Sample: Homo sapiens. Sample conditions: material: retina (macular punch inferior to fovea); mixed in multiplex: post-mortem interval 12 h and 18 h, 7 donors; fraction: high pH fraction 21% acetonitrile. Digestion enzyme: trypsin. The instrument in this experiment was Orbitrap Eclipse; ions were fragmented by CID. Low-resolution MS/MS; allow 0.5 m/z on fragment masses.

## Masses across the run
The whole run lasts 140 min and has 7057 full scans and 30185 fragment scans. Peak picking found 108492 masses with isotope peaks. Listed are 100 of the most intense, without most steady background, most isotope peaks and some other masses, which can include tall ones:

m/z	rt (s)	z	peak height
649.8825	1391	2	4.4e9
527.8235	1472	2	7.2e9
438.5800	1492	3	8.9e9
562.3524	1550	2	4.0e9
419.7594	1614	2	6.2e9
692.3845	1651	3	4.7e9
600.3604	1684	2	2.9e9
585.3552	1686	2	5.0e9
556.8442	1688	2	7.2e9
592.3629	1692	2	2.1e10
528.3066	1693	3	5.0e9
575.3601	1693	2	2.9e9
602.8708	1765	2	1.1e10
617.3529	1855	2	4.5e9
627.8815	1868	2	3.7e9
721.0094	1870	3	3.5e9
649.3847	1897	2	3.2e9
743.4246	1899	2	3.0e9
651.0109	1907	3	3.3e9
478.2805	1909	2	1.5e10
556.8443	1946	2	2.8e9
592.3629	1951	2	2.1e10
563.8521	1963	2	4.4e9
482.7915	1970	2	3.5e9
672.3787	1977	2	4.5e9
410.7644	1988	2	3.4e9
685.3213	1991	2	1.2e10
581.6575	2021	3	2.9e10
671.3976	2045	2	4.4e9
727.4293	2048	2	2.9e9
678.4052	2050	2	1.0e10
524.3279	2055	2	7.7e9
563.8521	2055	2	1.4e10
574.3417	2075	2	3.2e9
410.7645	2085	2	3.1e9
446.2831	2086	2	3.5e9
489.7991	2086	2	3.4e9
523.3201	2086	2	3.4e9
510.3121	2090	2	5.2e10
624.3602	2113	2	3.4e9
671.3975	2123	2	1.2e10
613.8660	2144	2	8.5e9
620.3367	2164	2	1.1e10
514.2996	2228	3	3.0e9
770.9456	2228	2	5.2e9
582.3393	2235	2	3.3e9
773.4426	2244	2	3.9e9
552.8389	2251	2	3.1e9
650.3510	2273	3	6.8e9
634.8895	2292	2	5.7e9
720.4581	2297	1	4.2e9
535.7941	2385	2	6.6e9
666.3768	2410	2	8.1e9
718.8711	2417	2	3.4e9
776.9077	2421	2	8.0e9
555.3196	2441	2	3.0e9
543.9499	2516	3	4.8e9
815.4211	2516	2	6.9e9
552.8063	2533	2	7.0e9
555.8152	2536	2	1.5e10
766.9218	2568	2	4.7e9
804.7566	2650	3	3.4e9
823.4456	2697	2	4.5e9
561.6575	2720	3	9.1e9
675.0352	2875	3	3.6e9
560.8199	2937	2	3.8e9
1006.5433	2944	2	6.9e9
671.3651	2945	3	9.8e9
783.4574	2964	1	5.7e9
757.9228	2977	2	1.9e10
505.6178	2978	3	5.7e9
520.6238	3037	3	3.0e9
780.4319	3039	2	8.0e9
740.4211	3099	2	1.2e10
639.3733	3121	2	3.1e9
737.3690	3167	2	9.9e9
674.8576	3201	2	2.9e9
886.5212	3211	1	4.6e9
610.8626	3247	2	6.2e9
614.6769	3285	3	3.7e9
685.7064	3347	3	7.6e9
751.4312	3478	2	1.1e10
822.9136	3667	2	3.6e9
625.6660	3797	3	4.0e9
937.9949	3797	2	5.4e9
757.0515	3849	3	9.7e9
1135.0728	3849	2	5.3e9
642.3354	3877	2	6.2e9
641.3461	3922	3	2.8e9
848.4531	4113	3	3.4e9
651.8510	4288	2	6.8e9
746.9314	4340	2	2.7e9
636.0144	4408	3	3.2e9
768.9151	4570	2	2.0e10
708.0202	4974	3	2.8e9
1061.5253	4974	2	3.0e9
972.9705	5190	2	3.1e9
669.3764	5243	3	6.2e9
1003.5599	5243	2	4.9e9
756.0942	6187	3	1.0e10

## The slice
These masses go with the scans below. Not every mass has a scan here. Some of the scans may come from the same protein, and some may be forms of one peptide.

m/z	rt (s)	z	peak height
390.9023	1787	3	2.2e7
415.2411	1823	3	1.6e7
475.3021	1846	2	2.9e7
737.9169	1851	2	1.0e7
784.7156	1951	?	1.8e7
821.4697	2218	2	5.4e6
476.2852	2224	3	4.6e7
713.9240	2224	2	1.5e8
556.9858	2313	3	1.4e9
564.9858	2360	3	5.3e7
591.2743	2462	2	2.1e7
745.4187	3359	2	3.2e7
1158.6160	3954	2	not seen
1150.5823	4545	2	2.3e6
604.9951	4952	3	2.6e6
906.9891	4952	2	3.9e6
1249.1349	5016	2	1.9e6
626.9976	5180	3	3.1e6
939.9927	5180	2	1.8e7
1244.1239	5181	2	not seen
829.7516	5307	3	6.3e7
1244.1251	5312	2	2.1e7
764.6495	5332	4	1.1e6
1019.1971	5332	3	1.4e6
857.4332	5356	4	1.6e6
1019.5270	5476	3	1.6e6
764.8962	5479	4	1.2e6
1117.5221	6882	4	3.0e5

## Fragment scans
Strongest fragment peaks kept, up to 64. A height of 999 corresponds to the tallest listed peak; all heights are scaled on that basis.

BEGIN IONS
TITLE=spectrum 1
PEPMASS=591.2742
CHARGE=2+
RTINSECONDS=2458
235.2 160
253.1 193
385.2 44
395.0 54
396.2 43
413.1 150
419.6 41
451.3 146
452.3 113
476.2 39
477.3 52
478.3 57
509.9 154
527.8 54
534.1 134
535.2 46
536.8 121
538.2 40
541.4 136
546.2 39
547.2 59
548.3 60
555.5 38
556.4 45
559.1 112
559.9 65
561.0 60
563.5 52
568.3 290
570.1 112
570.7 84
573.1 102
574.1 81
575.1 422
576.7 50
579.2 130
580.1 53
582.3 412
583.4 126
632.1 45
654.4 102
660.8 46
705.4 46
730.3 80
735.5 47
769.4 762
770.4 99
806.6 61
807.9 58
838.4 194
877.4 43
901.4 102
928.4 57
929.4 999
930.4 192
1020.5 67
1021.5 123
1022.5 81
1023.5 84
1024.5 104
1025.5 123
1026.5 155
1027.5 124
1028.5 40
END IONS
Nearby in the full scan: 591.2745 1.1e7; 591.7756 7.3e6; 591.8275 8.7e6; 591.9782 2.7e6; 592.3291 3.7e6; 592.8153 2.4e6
Explained peaks: 253.1 y2 | 413.1 y3 | 730.3 y6 | 452.3 b1 | 654.4 b3 | 769.4 b4 | 929.4 b5 | 1026.5 b6 | 235.2 y2-H2O | 901.4 a5 | 582.3 prec-H2O²⁺ | 770.4 b4 iso1 | 930.4 b5 iso1 | 1027.5 b6 iso1
Rank 1: [TMTpro]-FMADC[Carbamidomethyl]PH
Match confidence: 0.99
Alternatives: none
Protein: Ras-related protein Rab-14 (RAB14, P61106)

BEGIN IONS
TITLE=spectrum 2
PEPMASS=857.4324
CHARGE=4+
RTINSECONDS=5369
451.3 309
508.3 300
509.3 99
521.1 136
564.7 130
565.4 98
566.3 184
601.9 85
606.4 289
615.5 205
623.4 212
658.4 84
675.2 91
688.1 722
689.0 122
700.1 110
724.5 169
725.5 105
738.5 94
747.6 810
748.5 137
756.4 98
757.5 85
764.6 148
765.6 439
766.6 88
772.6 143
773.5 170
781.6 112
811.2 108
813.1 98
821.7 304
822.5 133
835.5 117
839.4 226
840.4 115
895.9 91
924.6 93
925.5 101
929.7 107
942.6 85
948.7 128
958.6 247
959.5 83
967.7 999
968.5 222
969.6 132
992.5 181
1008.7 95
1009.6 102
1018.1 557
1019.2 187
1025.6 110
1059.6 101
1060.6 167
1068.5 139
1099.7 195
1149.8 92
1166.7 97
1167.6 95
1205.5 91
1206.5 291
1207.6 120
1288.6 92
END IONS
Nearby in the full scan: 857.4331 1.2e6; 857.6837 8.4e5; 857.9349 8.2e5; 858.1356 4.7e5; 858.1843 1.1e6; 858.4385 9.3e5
Explained peaks: 451.3 y1 | 566.3 y2 | 623.4 y3 | 724.5 y4 | 1018.1 y16²⁺ | 1099.7 y17²⁺ | 1206.5 y19²⁺ | 508.3 b6²⁺ | 1060.6 b16²⁺ | 747.6 y11²⁺ or b10²⁺ | 835.5 y5-H2O or b5-NH3 | 958.6 b14-H2O²⁺ or y15-H2O²⁺ | 967.7 y15²⁺ or b14²⁺
Rank 1: [TMTpro]-N[Deamidated]GEVFYLTYTPEDVEGNVQLETGDK[TMTpro]
Match confidence: 0.90
Alternatives: none
Protein: Cold shock domain-containing protein E1 (CSDE1, O75534)

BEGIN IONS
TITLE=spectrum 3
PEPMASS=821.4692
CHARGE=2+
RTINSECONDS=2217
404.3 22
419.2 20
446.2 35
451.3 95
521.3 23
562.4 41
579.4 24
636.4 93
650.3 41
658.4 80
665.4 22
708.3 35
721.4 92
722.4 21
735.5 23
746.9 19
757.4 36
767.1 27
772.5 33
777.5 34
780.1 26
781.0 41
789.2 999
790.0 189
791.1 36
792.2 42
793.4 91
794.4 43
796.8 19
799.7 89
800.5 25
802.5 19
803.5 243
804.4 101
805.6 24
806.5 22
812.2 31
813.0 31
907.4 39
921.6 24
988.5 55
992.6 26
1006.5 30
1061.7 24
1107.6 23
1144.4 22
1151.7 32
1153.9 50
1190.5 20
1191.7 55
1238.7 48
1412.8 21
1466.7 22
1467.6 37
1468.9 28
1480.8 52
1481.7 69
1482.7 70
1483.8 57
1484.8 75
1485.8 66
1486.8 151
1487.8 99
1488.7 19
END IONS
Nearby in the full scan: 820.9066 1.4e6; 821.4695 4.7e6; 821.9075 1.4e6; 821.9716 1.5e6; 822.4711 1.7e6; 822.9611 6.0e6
Explained peaks: 451.3 y1 | 579.4 y2 | 636.4 y3 | 735.5 y4 | 921.6 y6 | 992.6 y7 | 521.3 b2 | 650.3 b3 | 721.4 b4 | 907.4 b6 | 1006.5 b7 | 1191.7 b9 | 562.4 y2-NH3 | 802.5 b5-H2O | 803.5 b5-NH3 | 988.5 b7-H2O | 722.4 b4 iso1 | 804.4 b5-NH3 iso1
Rank 1: [TMTpro]-SEEAVSVGQK[TMTpro]
Match confidence: 0.95
Alternatives: none
Protein: Polyamine-transporting ATPase 13A2 (ATP13A2, Q9NQ11)

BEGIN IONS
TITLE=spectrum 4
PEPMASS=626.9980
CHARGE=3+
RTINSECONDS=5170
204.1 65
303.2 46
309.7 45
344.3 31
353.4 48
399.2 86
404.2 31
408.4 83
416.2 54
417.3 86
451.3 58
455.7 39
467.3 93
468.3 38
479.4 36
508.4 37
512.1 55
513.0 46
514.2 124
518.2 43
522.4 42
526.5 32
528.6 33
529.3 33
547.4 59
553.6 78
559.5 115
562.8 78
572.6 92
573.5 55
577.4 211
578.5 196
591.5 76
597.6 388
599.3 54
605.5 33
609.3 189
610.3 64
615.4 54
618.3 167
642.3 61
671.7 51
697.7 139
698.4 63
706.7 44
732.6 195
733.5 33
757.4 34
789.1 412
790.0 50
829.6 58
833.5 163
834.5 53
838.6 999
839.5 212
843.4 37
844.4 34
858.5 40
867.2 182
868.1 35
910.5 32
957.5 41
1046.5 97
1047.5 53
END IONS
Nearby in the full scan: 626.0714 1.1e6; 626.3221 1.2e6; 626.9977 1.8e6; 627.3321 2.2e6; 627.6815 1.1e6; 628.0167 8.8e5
Explained peaks: 204.1 y3 | 303.2 y4 | 416.2 y5 | 1046.5 y11 | 547.4 b2 | 618.3 b3 | 833.5 b5 | 417.3 b5²⁺ | 572.6 b8²⁺ | 732.6 b11²⁺ | 789.1 b12²⁺ | 838.6 b13²⁺ | 867.2 b14²⁺ | 399.2 y5-NH3 | 529.3 b2-H2O | 1047.5 y11 iso1
Rank 1: [TMTpro]-ELASQPDVDGFLVGGA
Match confidence: 0.90
Alternatives: none
Protein: Triosephosphate isomerase (TPI1, P60174)

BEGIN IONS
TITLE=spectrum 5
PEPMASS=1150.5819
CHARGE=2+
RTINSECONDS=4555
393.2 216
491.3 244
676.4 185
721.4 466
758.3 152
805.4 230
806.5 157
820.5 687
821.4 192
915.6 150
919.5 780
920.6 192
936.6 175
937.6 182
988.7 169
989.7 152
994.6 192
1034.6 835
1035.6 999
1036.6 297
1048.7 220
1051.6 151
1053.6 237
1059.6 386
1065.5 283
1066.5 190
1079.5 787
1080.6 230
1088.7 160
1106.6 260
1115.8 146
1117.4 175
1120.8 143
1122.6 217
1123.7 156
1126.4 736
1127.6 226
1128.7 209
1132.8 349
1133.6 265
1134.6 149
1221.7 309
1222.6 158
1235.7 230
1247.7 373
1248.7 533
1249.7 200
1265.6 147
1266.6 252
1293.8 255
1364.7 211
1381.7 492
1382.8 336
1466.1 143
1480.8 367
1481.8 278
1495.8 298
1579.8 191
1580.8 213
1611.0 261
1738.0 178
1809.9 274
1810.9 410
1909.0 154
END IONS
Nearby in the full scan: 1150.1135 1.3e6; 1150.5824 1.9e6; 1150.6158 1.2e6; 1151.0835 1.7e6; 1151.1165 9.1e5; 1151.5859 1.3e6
Explained peaks: 393.2 y3 | 1053.6 y9 | 1221.7 y11 | 1381.7 y12 | 1480.8 y13 | 1579.8 y14 | 1809.9 y16 | 491.3 b2 | 721.4 b4 | 820.5 b5 | 919.5 b6 | 1079.5 b7 | 1247.7 b9 | 1364.7 y12-NH3 | 1051.6 a7 | 1122.6 a8 | 821.4 b5 iso1 | 920.6 b6 iso1 | 1080.6 b7 iso1 | 1222.6 y11 iso1 | 1382.8 y12 iso1 | 1481.8 y13 iso1 | 1580.8 y14 iso1
Rank 1: [TMTpro]-ADTEVVC[Carbamidomethyl]APPTAYIDFAR
Match confidence: 0.90
Alternatives: none
Protein: Triosephosphate isomerase (TPI1, P60174)

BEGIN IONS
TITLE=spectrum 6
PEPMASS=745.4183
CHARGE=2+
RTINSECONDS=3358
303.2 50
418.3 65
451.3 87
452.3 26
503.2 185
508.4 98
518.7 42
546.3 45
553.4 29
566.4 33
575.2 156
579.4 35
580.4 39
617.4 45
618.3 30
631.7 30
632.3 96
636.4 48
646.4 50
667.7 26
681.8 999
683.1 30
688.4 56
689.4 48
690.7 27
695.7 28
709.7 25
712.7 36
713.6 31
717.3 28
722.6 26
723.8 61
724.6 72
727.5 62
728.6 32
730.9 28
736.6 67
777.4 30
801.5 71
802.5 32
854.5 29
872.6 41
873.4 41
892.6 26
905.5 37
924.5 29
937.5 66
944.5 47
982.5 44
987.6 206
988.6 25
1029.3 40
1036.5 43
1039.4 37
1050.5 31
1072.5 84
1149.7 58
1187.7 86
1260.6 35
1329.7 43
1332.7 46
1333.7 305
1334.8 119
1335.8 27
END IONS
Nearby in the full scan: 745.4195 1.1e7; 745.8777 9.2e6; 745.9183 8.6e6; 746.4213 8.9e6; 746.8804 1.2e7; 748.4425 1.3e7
Explained peaks: 303.2 y2 | 503.2 y4 | 1072.5 y10 | 418.3 b1 | 801.5 b5 | 872.6 b6 | 987.6 b7 | 1187.7 b9 | 854.5 b6-H2O | 802.5 b5 iso1 | 988.6 b7 iso1
Rank 1: [TMTpro]-LPANTADISQR
Match confidence: 0.75
Alternatives: something unlisted (confidence 0.25)
Protein: Probable E3 ubiquitin-protein ligase HERC1 (HERC1, Q15751), if the peptide is right

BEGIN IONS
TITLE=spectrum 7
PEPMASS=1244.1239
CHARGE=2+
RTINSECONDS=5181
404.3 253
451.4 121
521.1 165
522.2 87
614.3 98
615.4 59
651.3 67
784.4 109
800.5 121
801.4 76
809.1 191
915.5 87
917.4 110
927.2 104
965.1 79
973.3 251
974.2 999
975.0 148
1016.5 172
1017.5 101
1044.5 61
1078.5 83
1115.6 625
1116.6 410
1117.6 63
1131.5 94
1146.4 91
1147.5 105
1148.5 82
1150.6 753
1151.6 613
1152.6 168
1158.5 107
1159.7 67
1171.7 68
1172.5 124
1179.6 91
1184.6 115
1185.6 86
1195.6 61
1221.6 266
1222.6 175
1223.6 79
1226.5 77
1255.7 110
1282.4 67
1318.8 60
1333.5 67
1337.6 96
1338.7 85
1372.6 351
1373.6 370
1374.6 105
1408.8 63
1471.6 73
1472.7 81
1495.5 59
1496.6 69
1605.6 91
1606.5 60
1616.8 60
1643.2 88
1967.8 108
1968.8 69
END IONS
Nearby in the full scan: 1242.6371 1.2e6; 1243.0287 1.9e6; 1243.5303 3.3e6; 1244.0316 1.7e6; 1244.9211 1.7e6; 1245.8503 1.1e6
Explained peaks: 784.4 y6 | 1150.6 y10 | 1221.6 y11 | 1372.6 y12 | 1471.6 y13 | 404.3 b1 | 917.4 b6 | 1016.5 b7 | 1115.6 b8 | 1337.6 b10 | 1017.5 b7 iso1 | 1116.6 b8 iso1 | 1151.6 y10 iso1 | 1222.6 y11 iso1 | 1338.7 b10 iso1 | 1373.6 y12 iso1 | 1472.7 y13 iso1
Rank 1: [TMTpro]-VPADTEVVC[Trioxidation]APPTAYIDFAR
Match confidence: 0.40
Alternatives: something unlisted (confidence 0.60)
Protein: Triosephosphate isomerase (TPI1, P60174), if the peptide is right

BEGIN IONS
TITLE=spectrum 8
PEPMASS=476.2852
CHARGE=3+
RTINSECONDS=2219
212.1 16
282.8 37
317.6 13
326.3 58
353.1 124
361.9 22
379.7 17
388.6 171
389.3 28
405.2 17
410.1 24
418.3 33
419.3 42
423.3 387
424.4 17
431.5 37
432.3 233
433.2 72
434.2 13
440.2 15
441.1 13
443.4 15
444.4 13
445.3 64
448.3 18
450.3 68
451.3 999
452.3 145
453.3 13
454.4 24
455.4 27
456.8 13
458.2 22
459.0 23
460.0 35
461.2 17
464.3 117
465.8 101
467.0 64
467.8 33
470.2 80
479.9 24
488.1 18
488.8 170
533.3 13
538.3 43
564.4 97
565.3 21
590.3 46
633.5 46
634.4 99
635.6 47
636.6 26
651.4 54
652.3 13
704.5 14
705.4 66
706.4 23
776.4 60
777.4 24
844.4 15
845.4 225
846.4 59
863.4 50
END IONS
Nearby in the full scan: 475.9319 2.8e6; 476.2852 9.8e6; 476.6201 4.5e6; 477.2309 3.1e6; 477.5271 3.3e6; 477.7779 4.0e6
Explained peaks: 451.3 y1 | 564.4 y2 | 651.4 y3 | 361.9 y4²⁺ | 705.4 b4 | 776.4 b5 | 863.4 b6 | 432.3 b6²⁺ | 845.4 b6-H2O | 423.3 b6-H2O²⁺ | 634.4 b3 or y3-NH3 | 452.3 y1 iso1 | 565.3 y2 iso1 | 652.3 y3 iso1 | 706.4 b4 iso1 | 777.4 b5 iso1 | 846.4 b6-H2O iso1
Rank 1: [TMTpro]-EAEAASIK[TMTpro]
Match confidence: 0.99
Alternatives: none
Protein: Vinculin (VCL, P18206)

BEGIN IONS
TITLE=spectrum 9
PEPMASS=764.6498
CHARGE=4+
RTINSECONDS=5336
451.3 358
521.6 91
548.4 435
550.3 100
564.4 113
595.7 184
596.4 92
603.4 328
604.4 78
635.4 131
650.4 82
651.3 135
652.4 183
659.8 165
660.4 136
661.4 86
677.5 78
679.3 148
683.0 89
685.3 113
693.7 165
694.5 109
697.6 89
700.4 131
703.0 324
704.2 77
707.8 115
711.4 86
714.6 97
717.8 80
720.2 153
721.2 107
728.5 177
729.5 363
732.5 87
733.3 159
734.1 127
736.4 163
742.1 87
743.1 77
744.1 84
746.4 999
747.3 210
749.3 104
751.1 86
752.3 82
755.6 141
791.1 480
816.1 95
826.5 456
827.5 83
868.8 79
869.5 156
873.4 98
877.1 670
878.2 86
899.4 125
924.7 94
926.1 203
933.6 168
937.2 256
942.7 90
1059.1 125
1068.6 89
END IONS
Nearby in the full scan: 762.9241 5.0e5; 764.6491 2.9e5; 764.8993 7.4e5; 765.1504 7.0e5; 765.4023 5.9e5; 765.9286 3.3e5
Explained peaks: 451.3 y1 | 548.4 y2 | 685.3 y3 | 603.4 y7²⁺ | 791.1 y10²⁺ | 826.5 y11²⁺ | 877.1 y12²⁺ | 933.6 y13²⁺ | 660.4 b3 | 703.0 b10²⁺ | 869.5 b13²⁺ | 926.1 b14²⁺ | 729.5 b11-H2O²⁺
Rank 1: [TMTpro]-IEIDNGDELTADFLYEEVHPK[TMTpro]
Match confidence: 0.99
Alternatives: none
Protein: Twinfilin-1 (TWF1, Q12792)

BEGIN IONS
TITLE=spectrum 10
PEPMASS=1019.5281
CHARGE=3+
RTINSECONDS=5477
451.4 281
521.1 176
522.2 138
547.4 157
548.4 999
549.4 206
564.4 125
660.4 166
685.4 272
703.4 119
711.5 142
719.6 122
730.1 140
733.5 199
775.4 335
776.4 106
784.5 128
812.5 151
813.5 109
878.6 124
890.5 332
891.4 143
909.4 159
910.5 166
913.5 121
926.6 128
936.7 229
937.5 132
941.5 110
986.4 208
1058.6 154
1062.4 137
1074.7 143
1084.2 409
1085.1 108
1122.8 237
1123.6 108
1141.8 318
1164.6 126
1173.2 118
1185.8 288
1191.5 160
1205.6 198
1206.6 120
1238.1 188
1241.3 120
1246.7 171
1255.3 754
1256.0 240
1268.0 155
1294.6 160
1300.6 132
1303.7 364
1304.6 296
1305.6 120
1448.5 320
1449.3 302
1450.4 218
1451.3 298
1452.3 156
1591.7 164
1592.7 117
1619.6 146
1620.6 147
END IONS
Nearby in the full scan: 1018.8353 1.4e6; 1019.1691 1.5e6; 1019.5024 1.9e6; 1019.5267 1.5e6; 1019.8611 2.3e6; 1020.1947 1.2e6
Compared with scan 9, this peptide measures about 0.99 Da heavier. Shared peaks include scan 9's b3, b10²⁺, y1, y2 and y3.
Explained peaks: 451.4 y1 | 548.4 y2 | 685.4 y3 | 784.5 y4 | 913.5 y5 | 1205.6 y7 | 733.5 y9²⁺ | 1084.2 y16²⁺ | 1141.8 y17²⁺ | 547.4 b2 | 660.4 b3 | 775.4 b4 | 890.5 b5 | 1062.4 b7 | 1191.5 b8 | 703.4 b10²⁺ | 1591.7 b12 | 926.6 b14²⁺ | 1255.3 b19²⁺ | 1303.7 b20²⁺ | 730.1 b11-H2O²⁺ | 1294.6 b20-H2O²⁺ | 549.4 y2 iso1 | 776.4 b4 iso1 | 891.4 b5 iso1 | 1206.6 y7 iso1 | 1592.7 b12 iso1
Rank 1: [TMTpro]-IEIDN[Deamidated]GDELTADFLYEEVHPK[TMTpro]
Match confidence: 0.98
Alternatives: none
Protein: Twinfilin-1 (TWF1, Q12792)

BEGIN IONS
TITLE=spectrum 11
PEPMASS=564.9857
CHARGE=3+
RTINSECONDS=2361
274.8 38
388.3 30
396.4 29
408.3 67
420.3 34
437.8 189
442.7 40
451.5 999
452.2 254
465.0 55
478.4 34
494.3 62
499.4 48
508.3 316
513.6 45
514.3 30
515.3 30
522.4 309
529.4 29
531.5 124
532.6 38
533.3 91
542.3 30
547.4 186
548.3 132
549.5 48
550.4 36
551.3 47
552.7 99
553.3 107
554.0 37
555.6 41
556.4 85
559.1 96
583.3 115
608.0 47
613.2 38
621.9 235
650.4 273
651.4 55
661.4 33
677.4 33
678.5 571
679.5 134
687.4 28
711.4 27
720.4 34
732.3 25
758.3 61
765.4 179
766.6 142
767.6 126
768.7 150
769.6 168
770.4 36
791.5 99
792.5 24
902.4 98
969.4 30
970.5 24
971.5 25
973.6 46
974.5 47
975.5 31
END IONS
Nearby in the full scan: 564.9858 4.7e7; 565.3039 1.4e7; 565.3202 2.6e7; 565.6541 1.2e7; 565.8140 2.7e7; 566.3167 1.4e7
Explained peaks: 678.5 y3 | 791.5 y4 | 396.4 y4²⁺ | 465.0 y5²⁺ | 522.4 y6²⁺ | 650.4 b3 | 765.4 b4 | 902.4 b5 | 508.3 b6²⁺ | 621.9 b8²⁺ | 547.4 y2-NH3 | 661.4 y3-NH3 | 556.4 b7-H2O²⁺ | 451.5 y1 or b5²⁺ | 559.1 prec-H2O³⁺ | 651.4 b3 iso1 | 679.5 y3 iso1 | 792.5 y4 iso1
Rank 1: [TMTpro]-TEN[Deamidated]DHINLK[TMTpro]
Match confidence: 0.95
Alternatives: none
Protein: Small ubiquitin-related modifier 3 (SUMO3, P55854)

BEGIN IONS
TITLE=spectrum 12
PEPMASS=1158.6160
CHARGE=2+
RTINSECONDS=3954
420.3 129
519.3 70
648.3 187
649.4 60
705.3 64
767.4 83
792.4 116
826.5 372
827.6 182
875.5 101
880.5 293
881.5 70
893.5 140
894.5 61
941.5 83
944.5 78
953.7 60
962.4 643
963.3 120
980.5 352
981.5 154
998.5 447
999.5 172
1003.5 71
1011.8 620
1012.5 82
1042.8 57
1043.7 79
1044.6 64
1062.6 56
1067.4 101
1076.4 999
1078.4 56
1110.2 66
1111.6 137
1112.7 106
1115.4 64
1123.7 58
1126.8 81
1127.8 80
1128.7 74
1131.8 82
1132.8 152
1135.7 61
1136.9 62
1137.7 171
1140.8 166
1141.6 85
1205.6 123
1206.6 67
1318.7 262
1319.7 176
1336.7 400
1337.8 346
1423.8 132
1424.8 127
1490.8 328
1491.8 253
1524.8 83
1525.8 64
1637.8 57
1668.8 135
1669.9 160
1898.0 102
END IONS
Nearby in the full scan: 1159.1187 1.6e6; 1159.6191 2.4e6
Explained peaks: 826.5 y4 | 941.5 y5 | 998.5 y6 | 1111.6 y7 | 1336.7 y9 | 1423.8 y10 | 1524.8 y11 | 1668.8 y13 | 420.3 b1 | 519.3 b2 | 648.3 b3 | 705.3 b4 | 792.4 b5 | 893.5 b6 | 980.5 b7 | 1205.6 b9 | 1318.7 b10 | 1490.8 b12 | 1011.8 b14²⁺ | 1076.4 b15²⁺ | 875.5 b6-H2O | 962.4 b13²⁺ or b7-H2O | 649.4 b3 iso1 | 827.6 y4 iso1 | 894.5 b6 iso1 | 999.5 y6 iso1 | 1112.7 y7 iso1 | 1206.6 b9 iso1 | 1337.8 y9 iso1 | 1424.8 y10 iso1 | 1491.8 b12 iso1 | 1525.8 y11 iso1 | 1669.9 y13 iso1
Rank 1: [TMTpro]-DVEGSTSPQIGDK[TMTpro]VEF
Match confidence: 0.99
Alternatives: none
Protein: Cold shock domain-containing protein E1 (CSDE1, O75534)

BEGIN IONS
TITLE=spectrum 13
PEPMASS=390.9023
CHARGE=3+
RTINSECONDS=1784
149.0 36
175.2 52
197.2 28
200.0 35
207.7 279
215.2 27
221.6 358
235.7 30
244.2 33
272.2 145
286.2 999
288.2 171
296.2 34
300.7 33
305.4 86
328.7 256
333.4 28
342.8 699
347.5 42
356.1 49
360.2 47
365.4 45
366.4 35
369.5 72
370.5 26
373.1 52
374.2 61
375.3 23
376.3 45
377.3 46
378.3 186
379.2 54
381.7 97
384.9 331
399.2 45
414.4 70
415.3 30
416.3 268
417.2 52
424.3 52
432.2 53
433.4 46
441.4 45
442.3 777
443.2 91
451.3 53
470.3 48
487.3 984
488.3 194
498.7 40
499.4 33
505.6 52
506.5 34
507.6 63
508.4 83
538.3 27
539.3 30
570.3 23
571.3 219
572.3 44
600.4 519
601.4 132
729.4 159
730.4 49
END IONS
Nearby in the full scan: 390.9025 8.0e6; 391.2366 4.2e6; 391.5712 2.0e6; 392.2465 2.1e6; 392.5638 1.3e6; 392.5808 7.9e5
Explained peaks: 175.2 y1 | 288.2 y2 | 416.3 y3 | 487.3 y4 | 244.2 y4²⁺ | 600.4 y5 | 300.7 y5²⁺ | 729.4 y6 | 365.4 y6²⁺ | 221.6 b1²⁺ | 571.3 b2 | 286.2 b2²⁺ | 342.8 b3²⁺ | 378.3 b4²⁺ | 399.2 y3-NH3 | 442.3 b1 or b5²⁺ | 384.9 prec-H2O³⁺ | 417.2 y3 iso1 | 488.3 y4 iso1 | 572.3 b2 iso1 | 601.4 y5 iso1 | 730.4 y6 iso1
Rank 1: [TMTpro]-HELAQLR
Match confidence: 0.99
Alternatives: none
Protein: Huntingtin-interacting protein 1-related protein (HIP1R, O75146)

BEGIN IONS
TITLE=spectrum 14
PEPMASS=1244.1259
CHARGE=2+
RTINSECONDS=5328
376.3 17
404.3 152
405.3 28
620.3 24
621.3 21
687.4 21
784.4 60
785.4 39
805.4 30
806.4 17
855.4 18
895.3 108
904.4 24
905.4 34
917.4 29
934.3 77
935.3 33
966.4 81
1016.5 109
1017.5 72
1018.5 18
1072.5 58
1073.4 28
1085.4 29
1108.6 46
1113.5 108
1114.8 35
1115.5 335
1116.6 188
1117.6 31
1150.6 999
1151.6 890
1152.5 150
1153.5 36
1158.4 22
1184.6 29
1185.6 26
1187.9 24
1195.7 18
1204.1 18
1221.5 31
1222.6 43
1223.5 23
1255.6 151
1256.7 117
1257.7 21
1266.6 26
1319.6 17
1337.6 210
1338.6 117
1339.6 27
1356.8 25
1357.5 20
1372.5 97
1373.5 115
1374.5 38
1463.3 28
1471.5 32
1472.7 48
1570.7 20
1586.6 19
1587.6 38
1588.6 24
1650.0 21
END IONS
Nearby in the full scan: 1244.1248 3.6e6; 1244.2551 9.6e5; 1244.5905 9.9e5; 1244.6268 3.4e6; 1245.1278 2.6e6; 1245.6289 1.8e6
Explained peaks: 621.3 y5 | 784.4 y6 | 855.4 y7 | 1150.6 y10 | 1221.5 y11 | 1372.5 y12 | 1570.7 y14 | 404.3 b1 | 687.4 b4 | 917.4 b6 | 1016.5 b7 | 1115.5 b8 | 1266.6 b9 | 1337.6 b10 | 1319.6 b10-H2O | 405.3 b1 iso1 | 785.4 y6 iso1 | 1017.5 b7 iso1 | 1116.6 b8 iso1 | 1151.6 y10 iso1 | 1338.6 b10 iso1
Rank 1: [TMTpro]-VPADTEVVC[Trioxidation]APPTAYIDFAR
Match confidence: 0.90
Alternatives: none
Protein: Triosephosphate isomerase (TPI1, P60174)

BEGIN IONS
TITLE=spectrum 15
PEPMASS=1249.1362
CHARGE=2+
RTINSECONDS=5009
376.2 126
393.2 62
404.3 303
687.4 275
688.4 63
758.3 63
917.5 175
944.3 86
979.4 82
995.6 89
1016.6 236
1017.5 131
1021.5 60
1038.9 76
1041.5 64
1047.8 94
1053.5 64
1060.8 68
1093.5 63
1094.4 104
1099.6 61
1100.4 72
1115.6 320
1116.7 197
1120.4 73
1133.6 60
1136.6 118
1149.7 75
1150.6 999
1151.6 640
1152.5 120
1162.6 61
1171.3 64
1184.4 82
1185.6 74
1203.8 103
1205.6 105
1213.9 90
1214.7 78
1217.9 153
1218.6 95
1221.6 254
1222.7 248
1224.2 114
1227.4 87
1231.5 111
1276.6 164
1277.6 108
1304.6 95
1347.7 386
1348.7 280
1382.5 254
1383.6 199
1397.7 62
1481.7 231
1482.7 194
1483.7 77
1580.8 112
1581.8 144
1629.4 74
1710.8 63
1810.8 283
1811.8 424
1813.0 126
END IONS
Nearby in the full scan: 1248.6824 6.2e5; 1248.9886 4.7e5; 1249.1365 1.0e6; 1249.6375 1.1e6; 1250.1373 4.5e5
Explained peaks: none
Rank 1: unassigned

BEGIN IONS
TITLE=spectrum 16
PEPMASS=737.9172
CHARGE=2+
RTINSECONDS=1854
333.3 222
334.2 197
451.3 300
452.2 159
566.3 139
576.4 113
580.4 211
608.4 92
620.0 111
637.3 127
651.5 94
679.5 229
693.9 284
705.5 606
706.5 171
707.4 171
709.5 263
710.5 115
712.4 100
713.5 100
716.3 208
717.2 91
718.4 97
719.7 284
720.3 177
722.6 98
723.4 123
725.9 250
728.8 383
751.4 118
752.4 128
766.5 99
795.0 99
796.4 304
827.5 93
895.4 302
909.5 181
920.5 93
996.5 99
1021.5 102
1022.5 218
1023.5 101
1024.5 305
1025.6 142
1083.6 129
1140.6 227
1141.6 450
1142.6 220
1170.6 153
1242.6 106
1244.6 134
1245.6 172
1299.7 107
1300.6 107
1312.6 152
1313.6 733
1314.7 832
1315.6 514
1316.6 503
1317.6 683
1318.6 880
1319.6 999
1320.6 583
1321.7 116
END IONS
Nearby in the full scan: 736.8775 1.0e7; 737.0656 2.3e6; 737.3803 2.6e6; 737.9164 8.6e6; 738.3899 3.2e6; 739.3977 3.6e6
Explained peaks: 580.4 y2 | 709.5 y3 | 796.4 y4 | 909.5 y5 | 996.5 y6 | 1083.6 y7 | 566.3 b3 | 679.5 b4 | 766.5 b5 | 895.4 b6 | 1024.5 b7 | 451.3 y1 or a2 | 728.8 prec-H2O²⁺ | 710.5 y3 iso1 | 1025.6 b7 iso1
Rank 1: [TMTpro]-SSSISEEK[TMTpro]
Match confidence: 0.90
Alternatives: none
Protein: Apoptotic chromatin condensation inducer in the nucleus (ACIN1, Q9UKV3)

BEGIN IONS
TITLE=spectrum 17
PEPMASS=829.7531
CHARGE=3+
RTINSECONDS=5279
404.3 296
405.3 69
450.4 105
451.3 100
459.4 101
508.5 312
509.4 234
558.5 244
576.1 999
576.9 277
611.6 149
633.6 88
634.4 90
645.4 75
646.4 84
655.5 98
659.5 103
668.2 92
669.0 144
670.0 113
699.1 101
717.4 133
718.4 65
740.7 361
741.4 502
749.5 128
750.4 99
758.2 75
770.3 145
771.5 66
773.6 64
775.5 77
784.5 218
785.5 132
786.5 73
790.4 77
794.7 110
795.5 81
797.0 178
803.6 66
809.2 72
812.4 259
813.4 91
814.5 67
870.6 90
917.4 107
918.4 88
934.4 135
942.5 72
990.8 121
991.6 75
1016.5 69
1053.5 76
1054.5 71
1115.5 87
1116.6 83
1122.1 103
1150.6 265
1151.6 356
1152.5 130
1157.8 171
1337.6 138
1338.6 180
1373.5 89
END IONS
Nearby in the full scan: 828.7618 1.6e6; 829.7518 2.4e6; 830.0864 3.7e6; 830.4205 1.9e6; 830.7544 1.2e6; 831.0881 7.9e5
Explained peaks: 508.5 y4 | 784.5 y6 | 1053.5 y9 | 1150.6 y10 | 576.1 y10²⁺ | 611.6 y11²⁺ | 404.3 b1 | 917.4 b6 | 459.4 b6²⁺ | 1016.5 b7 | 1115.5 b8 | 558.5 b8²⁺ | 1337.6 b10 | 990.8 b16²⁺ | 405.3 b1 iso1 | 785.5 y6 iso1
Rank 1: [TMTpro]-VPADTEVVC[Trioxidation]APPTAYIDFAR
Match confidence: 0.40
Alternatives: something unlisted (confidence 0.60)
Protein: Triosephosphate isomerase (TPI1, P60174), if the peptide is right

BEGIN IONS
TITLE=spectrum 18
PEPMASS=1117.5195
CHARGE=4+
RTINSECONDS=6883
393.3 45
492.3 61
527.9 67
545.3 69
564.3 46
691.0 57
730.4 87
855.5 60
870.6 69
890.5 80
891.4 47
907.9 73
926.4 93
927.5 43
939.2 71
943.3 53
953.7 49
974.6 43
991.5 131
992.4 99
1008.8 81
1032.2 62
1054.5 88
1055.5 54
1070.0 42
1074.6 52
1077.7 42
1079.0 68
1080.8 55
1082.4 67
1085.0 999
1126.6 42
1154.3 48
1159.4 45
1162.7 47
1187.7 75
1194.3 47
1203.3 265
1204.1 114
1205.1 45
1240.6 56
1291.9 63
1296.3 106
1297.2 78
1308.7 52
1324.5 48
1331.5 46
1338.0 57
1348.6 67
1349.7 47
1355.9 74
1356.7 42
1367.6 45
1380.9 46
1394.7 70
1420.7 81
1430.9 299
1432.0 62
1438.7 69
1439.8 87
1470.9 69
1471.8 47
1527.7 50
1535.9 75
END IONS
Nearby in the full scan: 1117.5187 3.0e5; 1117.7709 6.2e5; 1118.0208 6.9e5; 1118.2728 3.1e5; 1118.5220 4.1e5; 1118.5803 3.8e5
Explained peaks: 545.3 y5 | 730.4 y7 | 890.5 y8 | 991.5 y9 | 1348.6 y12 | 1162.7 y20²⁺ | 1355.9 y23²⁺ | 564.3 b3 | 855.5 b6 | 926.4 b7 | 1054.5 b9 | 1240.6 b11 | 1527.7 b14 | 1203.3 b21²⁺ | 1296.3 b22²⁺ | 891.4 y8 iso1 | 927.5 b7 iso1 | 992.4 y9 iso1 | 1055.5 b9 iso1 | 1349.7 y12 iso1
Rank 1: [TMTpro]-STASGFAGAADSAETEQEENFWSQALEDLETC[Carbamidomethyl]GQSGILR
Match confidence: 0.90
Alternatives: none
Protein: Glutamate receptor-interacting protein 1 (GRIP1, Q9Y3R0)

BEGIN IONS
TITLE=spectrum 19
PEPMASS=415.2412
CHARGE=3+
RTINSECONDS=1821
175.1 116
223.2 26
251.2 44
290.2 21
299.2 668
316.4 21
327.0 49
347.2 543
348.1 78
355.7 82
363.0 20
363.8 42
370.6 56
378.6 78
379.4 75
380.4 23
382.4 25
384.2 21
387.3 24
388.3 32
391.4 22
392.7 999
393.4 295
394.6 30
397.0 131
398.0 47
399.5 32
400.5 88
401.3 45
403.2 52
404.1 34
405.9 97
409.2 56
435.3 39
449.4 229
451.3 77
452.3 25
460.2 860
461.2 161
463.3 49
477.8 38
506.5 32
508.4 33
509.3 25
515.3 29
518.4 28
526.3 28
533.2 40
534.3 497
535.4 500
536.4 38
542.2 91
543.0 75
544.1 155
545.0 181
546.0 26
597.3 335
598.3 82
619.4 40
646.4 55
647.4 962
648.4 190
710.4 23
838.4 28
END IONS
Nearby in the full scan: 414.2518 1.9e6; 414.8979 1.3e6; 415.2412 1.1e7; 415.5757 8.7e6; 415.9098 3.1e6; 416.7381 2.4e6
Explained peaks: 175.1 y1 | 347.2 y3 | 460.2 y4 | 597.3 y5 | 299.2 y5²⁺ | 710.4 y6 | 355.7 y6²⁺ | 391.4 y7²⁺ | 838.4 y8 | 463.3 b2 | 534.3 b3 | 647.4 b4 | 392.7 b5²⁺ | 449.4 b6²⁺ | 477.8 b7²⁺ | 535.4 b8²⁺ | 435.3 a2 | 461.2 y4 iso1 | 598.3 y5 iso1 | 648.4 b4 iso1
Rank 1: [TMTpro]-TGAIHIGDR
Match confidence: 0.99
Alternatives: none
Protein: Glutamate receptor-interacting protein 1 (GRIP1, Q9Y3R0)

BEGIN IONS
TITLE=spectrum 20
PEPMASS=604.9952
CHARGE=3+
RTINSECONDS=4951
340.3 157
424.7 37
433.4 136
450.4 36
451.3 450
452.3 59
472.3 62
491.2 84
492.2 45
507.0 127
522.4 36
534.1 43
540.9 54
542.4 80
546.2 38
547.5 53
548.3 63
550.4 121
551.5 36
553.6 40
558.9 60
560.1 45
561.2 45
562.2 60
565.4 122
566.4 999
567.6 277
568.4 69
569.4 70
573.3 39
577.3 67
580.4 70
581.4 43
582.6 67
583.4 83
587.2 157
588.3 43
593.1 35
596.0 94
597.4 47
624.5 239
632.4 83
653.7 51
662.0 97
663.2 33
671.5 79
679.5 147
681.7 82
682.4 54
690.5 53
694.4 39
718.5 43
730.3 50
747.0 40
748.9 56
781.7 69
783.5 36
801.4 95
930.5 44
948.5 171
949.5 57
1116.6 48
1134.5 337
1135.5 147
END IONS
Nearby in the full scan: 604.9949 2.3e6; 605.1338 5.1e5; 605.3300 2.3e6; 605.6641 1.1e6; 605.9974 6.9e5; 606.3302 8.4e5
Explained peaks: 451.3 y1 | 566.4 y2 | 679.5 y3 | 340.3 y3²⁺ | 507.0 y5²⁺ | 542.4 y6²⁺ | 671.5 y8²⁺ | 472.3 b5 | 730.3 b7 | 801.4 b8 | 948.5 b9 | 1134.5 b10 | 624.5 b11²⁺ | 681.7 b12²⁺ | 548.3 y2-H2O | 583.4 b6-H2O | 930.5 b9-H2O | 1116.6 b10-H2O | 433.4 y4²⁺ or y1-H2O | 452.3 y1 iso1 | 567.6 y2 iso1 | 949.5 b9 iso1 | 1135.5 b10 iso1
Rank 1: TGTLVEEAFWIDK[TMTpro]
Match confidence: 0.99
Alternatives: none
Protein: Apoptotic chromatin condensation inducer in the nucleus (ACIN1, Q9UKV3)

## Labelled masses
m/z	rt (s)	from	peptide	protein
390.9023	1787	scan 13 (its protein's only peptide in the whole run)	[TMTpro]-HELAQLR	HIP1R (rests on one peptide)
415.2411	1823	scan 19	[TMTpro]-TGAIHIGDR	GRIP1
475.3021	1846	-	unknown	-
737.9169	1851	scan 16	[TMTpro]-SSSISEEK[TMTpro]	ACIN1
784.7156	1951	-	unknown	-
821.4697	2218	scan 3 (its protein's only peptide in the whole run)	[TMTpro]-SEEAVSVGQK[TMTpro]	ATP13A2 (rests on one peptide)
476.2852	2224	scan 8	[TMTpro]-EAEAASIK[TMTpro]	VCL
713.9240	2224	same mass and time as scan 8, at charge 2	[TMTpro]-EAEAASIK[TMTpro]	VCL
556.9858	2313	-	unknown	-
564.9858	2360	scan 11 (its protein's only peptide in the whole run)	[TMTpro]-TEN[Deamidated]DHINLK[TMTpro]	SUMO3 (rests on one peptide)
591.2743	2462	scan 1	[TMTpro]-FMADC[Carbamidomethyl]PH	RAB14
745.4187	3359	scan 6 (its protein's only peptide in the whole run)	[TMTpro]-LPANTADISQR (uncertain)	HERC1, if the peptide is right (rests on one peptide)
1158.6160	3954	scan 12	[TMTpro]-DVEGSTSPQIGDK[TMTpro]VEF	CSDE1
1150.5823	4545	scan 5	[TMTpro]-ADTEVVC[Carbamidomethyl]APPTAYIDFAR	TPI1
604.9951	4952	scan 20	TGTLVEEAFWIDK[TMTpro]	ACIN1
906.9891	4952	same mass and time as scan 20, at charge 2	TGTLVEEAFWIDK[TMTpro]	ACIN1
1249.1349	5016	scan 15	unknown	-
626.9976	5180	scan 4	[TMTpro]-ELASQPDVDGFLVGGA	TPI1
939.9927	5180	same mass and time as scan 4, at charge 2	[TMTpro]-ELASQPDVDGFLVGGA	TPI1
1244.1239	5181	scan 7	[TMTpro]-VPADTEVVC[Trioxidation]APPTAYIDFAR (only a guess)	TPI1, if the peptide is right
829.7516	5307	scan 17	[TMTpro]-VPADTEVVC[Trioxidation]APPTAYIDFAR (only a guess)	TPI1, if the peptide is right
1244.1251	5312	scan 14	[TMTpro]-VPADTEVVC[Trioxidation]APPTAYIDFAR	TPI1
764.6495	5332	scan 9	[TMTpro]-IEIDNGDELTADFLYEEVHPK[TMTpro]	TWF1
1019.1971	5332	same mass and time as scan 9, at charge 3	[TMTpro]-IEIDNGDELTADFLYEEVHPK[TMTpro]	TWF1
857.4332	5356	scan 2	[TMTpro]-N[Deamidated]GEVFYLTYTPEDVEGNVQLETGDK[TMTpro]	CSDE1
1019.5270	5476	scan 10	[TMTpro]-IEIDN[Deamidated]GDELTADFLYEEVHPK[TMTpro]	TWF1
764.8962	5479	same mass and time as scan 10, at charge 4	[TMTpro]-IEIDN[Deamidated]GDELTADFLYEEVHPK[TMTpro]	TWF1
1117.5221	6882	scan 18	[TMTpro]-STASGFAGAADSAETEQEENFWSQALEDLETC[Carbamidomethyl]GQSGILR	GRIP1

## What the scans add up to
- Scans 2 and 12: 2 peptides of Cold shock domain-containing protein E1 (CSDE1, O75534). These scans cover residues 133-157 and 476-491 of its 798 residues.
- Scans 4, 5 and 14: 3 peptides of Triosephosphate isomerase (TPI1, P60174). These scans cover residues 34-53 and 220-235 of its 249 residues. Scans 7 and 17 may belong here too.
- Scans 16 and 20: 2 peptides of Apoptotic chromatin condensation inducer in the nucleus (ACIN1, Q9UKV3). These scans cover residues 206-213 and 1035-1047 of its 1341 residues.
- Scans 18 and 19: 2 peptides of Glutamate receptor-interacting protein 1 (GRIP1, Q9Y3R0). These scans cover residues 711-719 and 870-908 of its 1128 residues.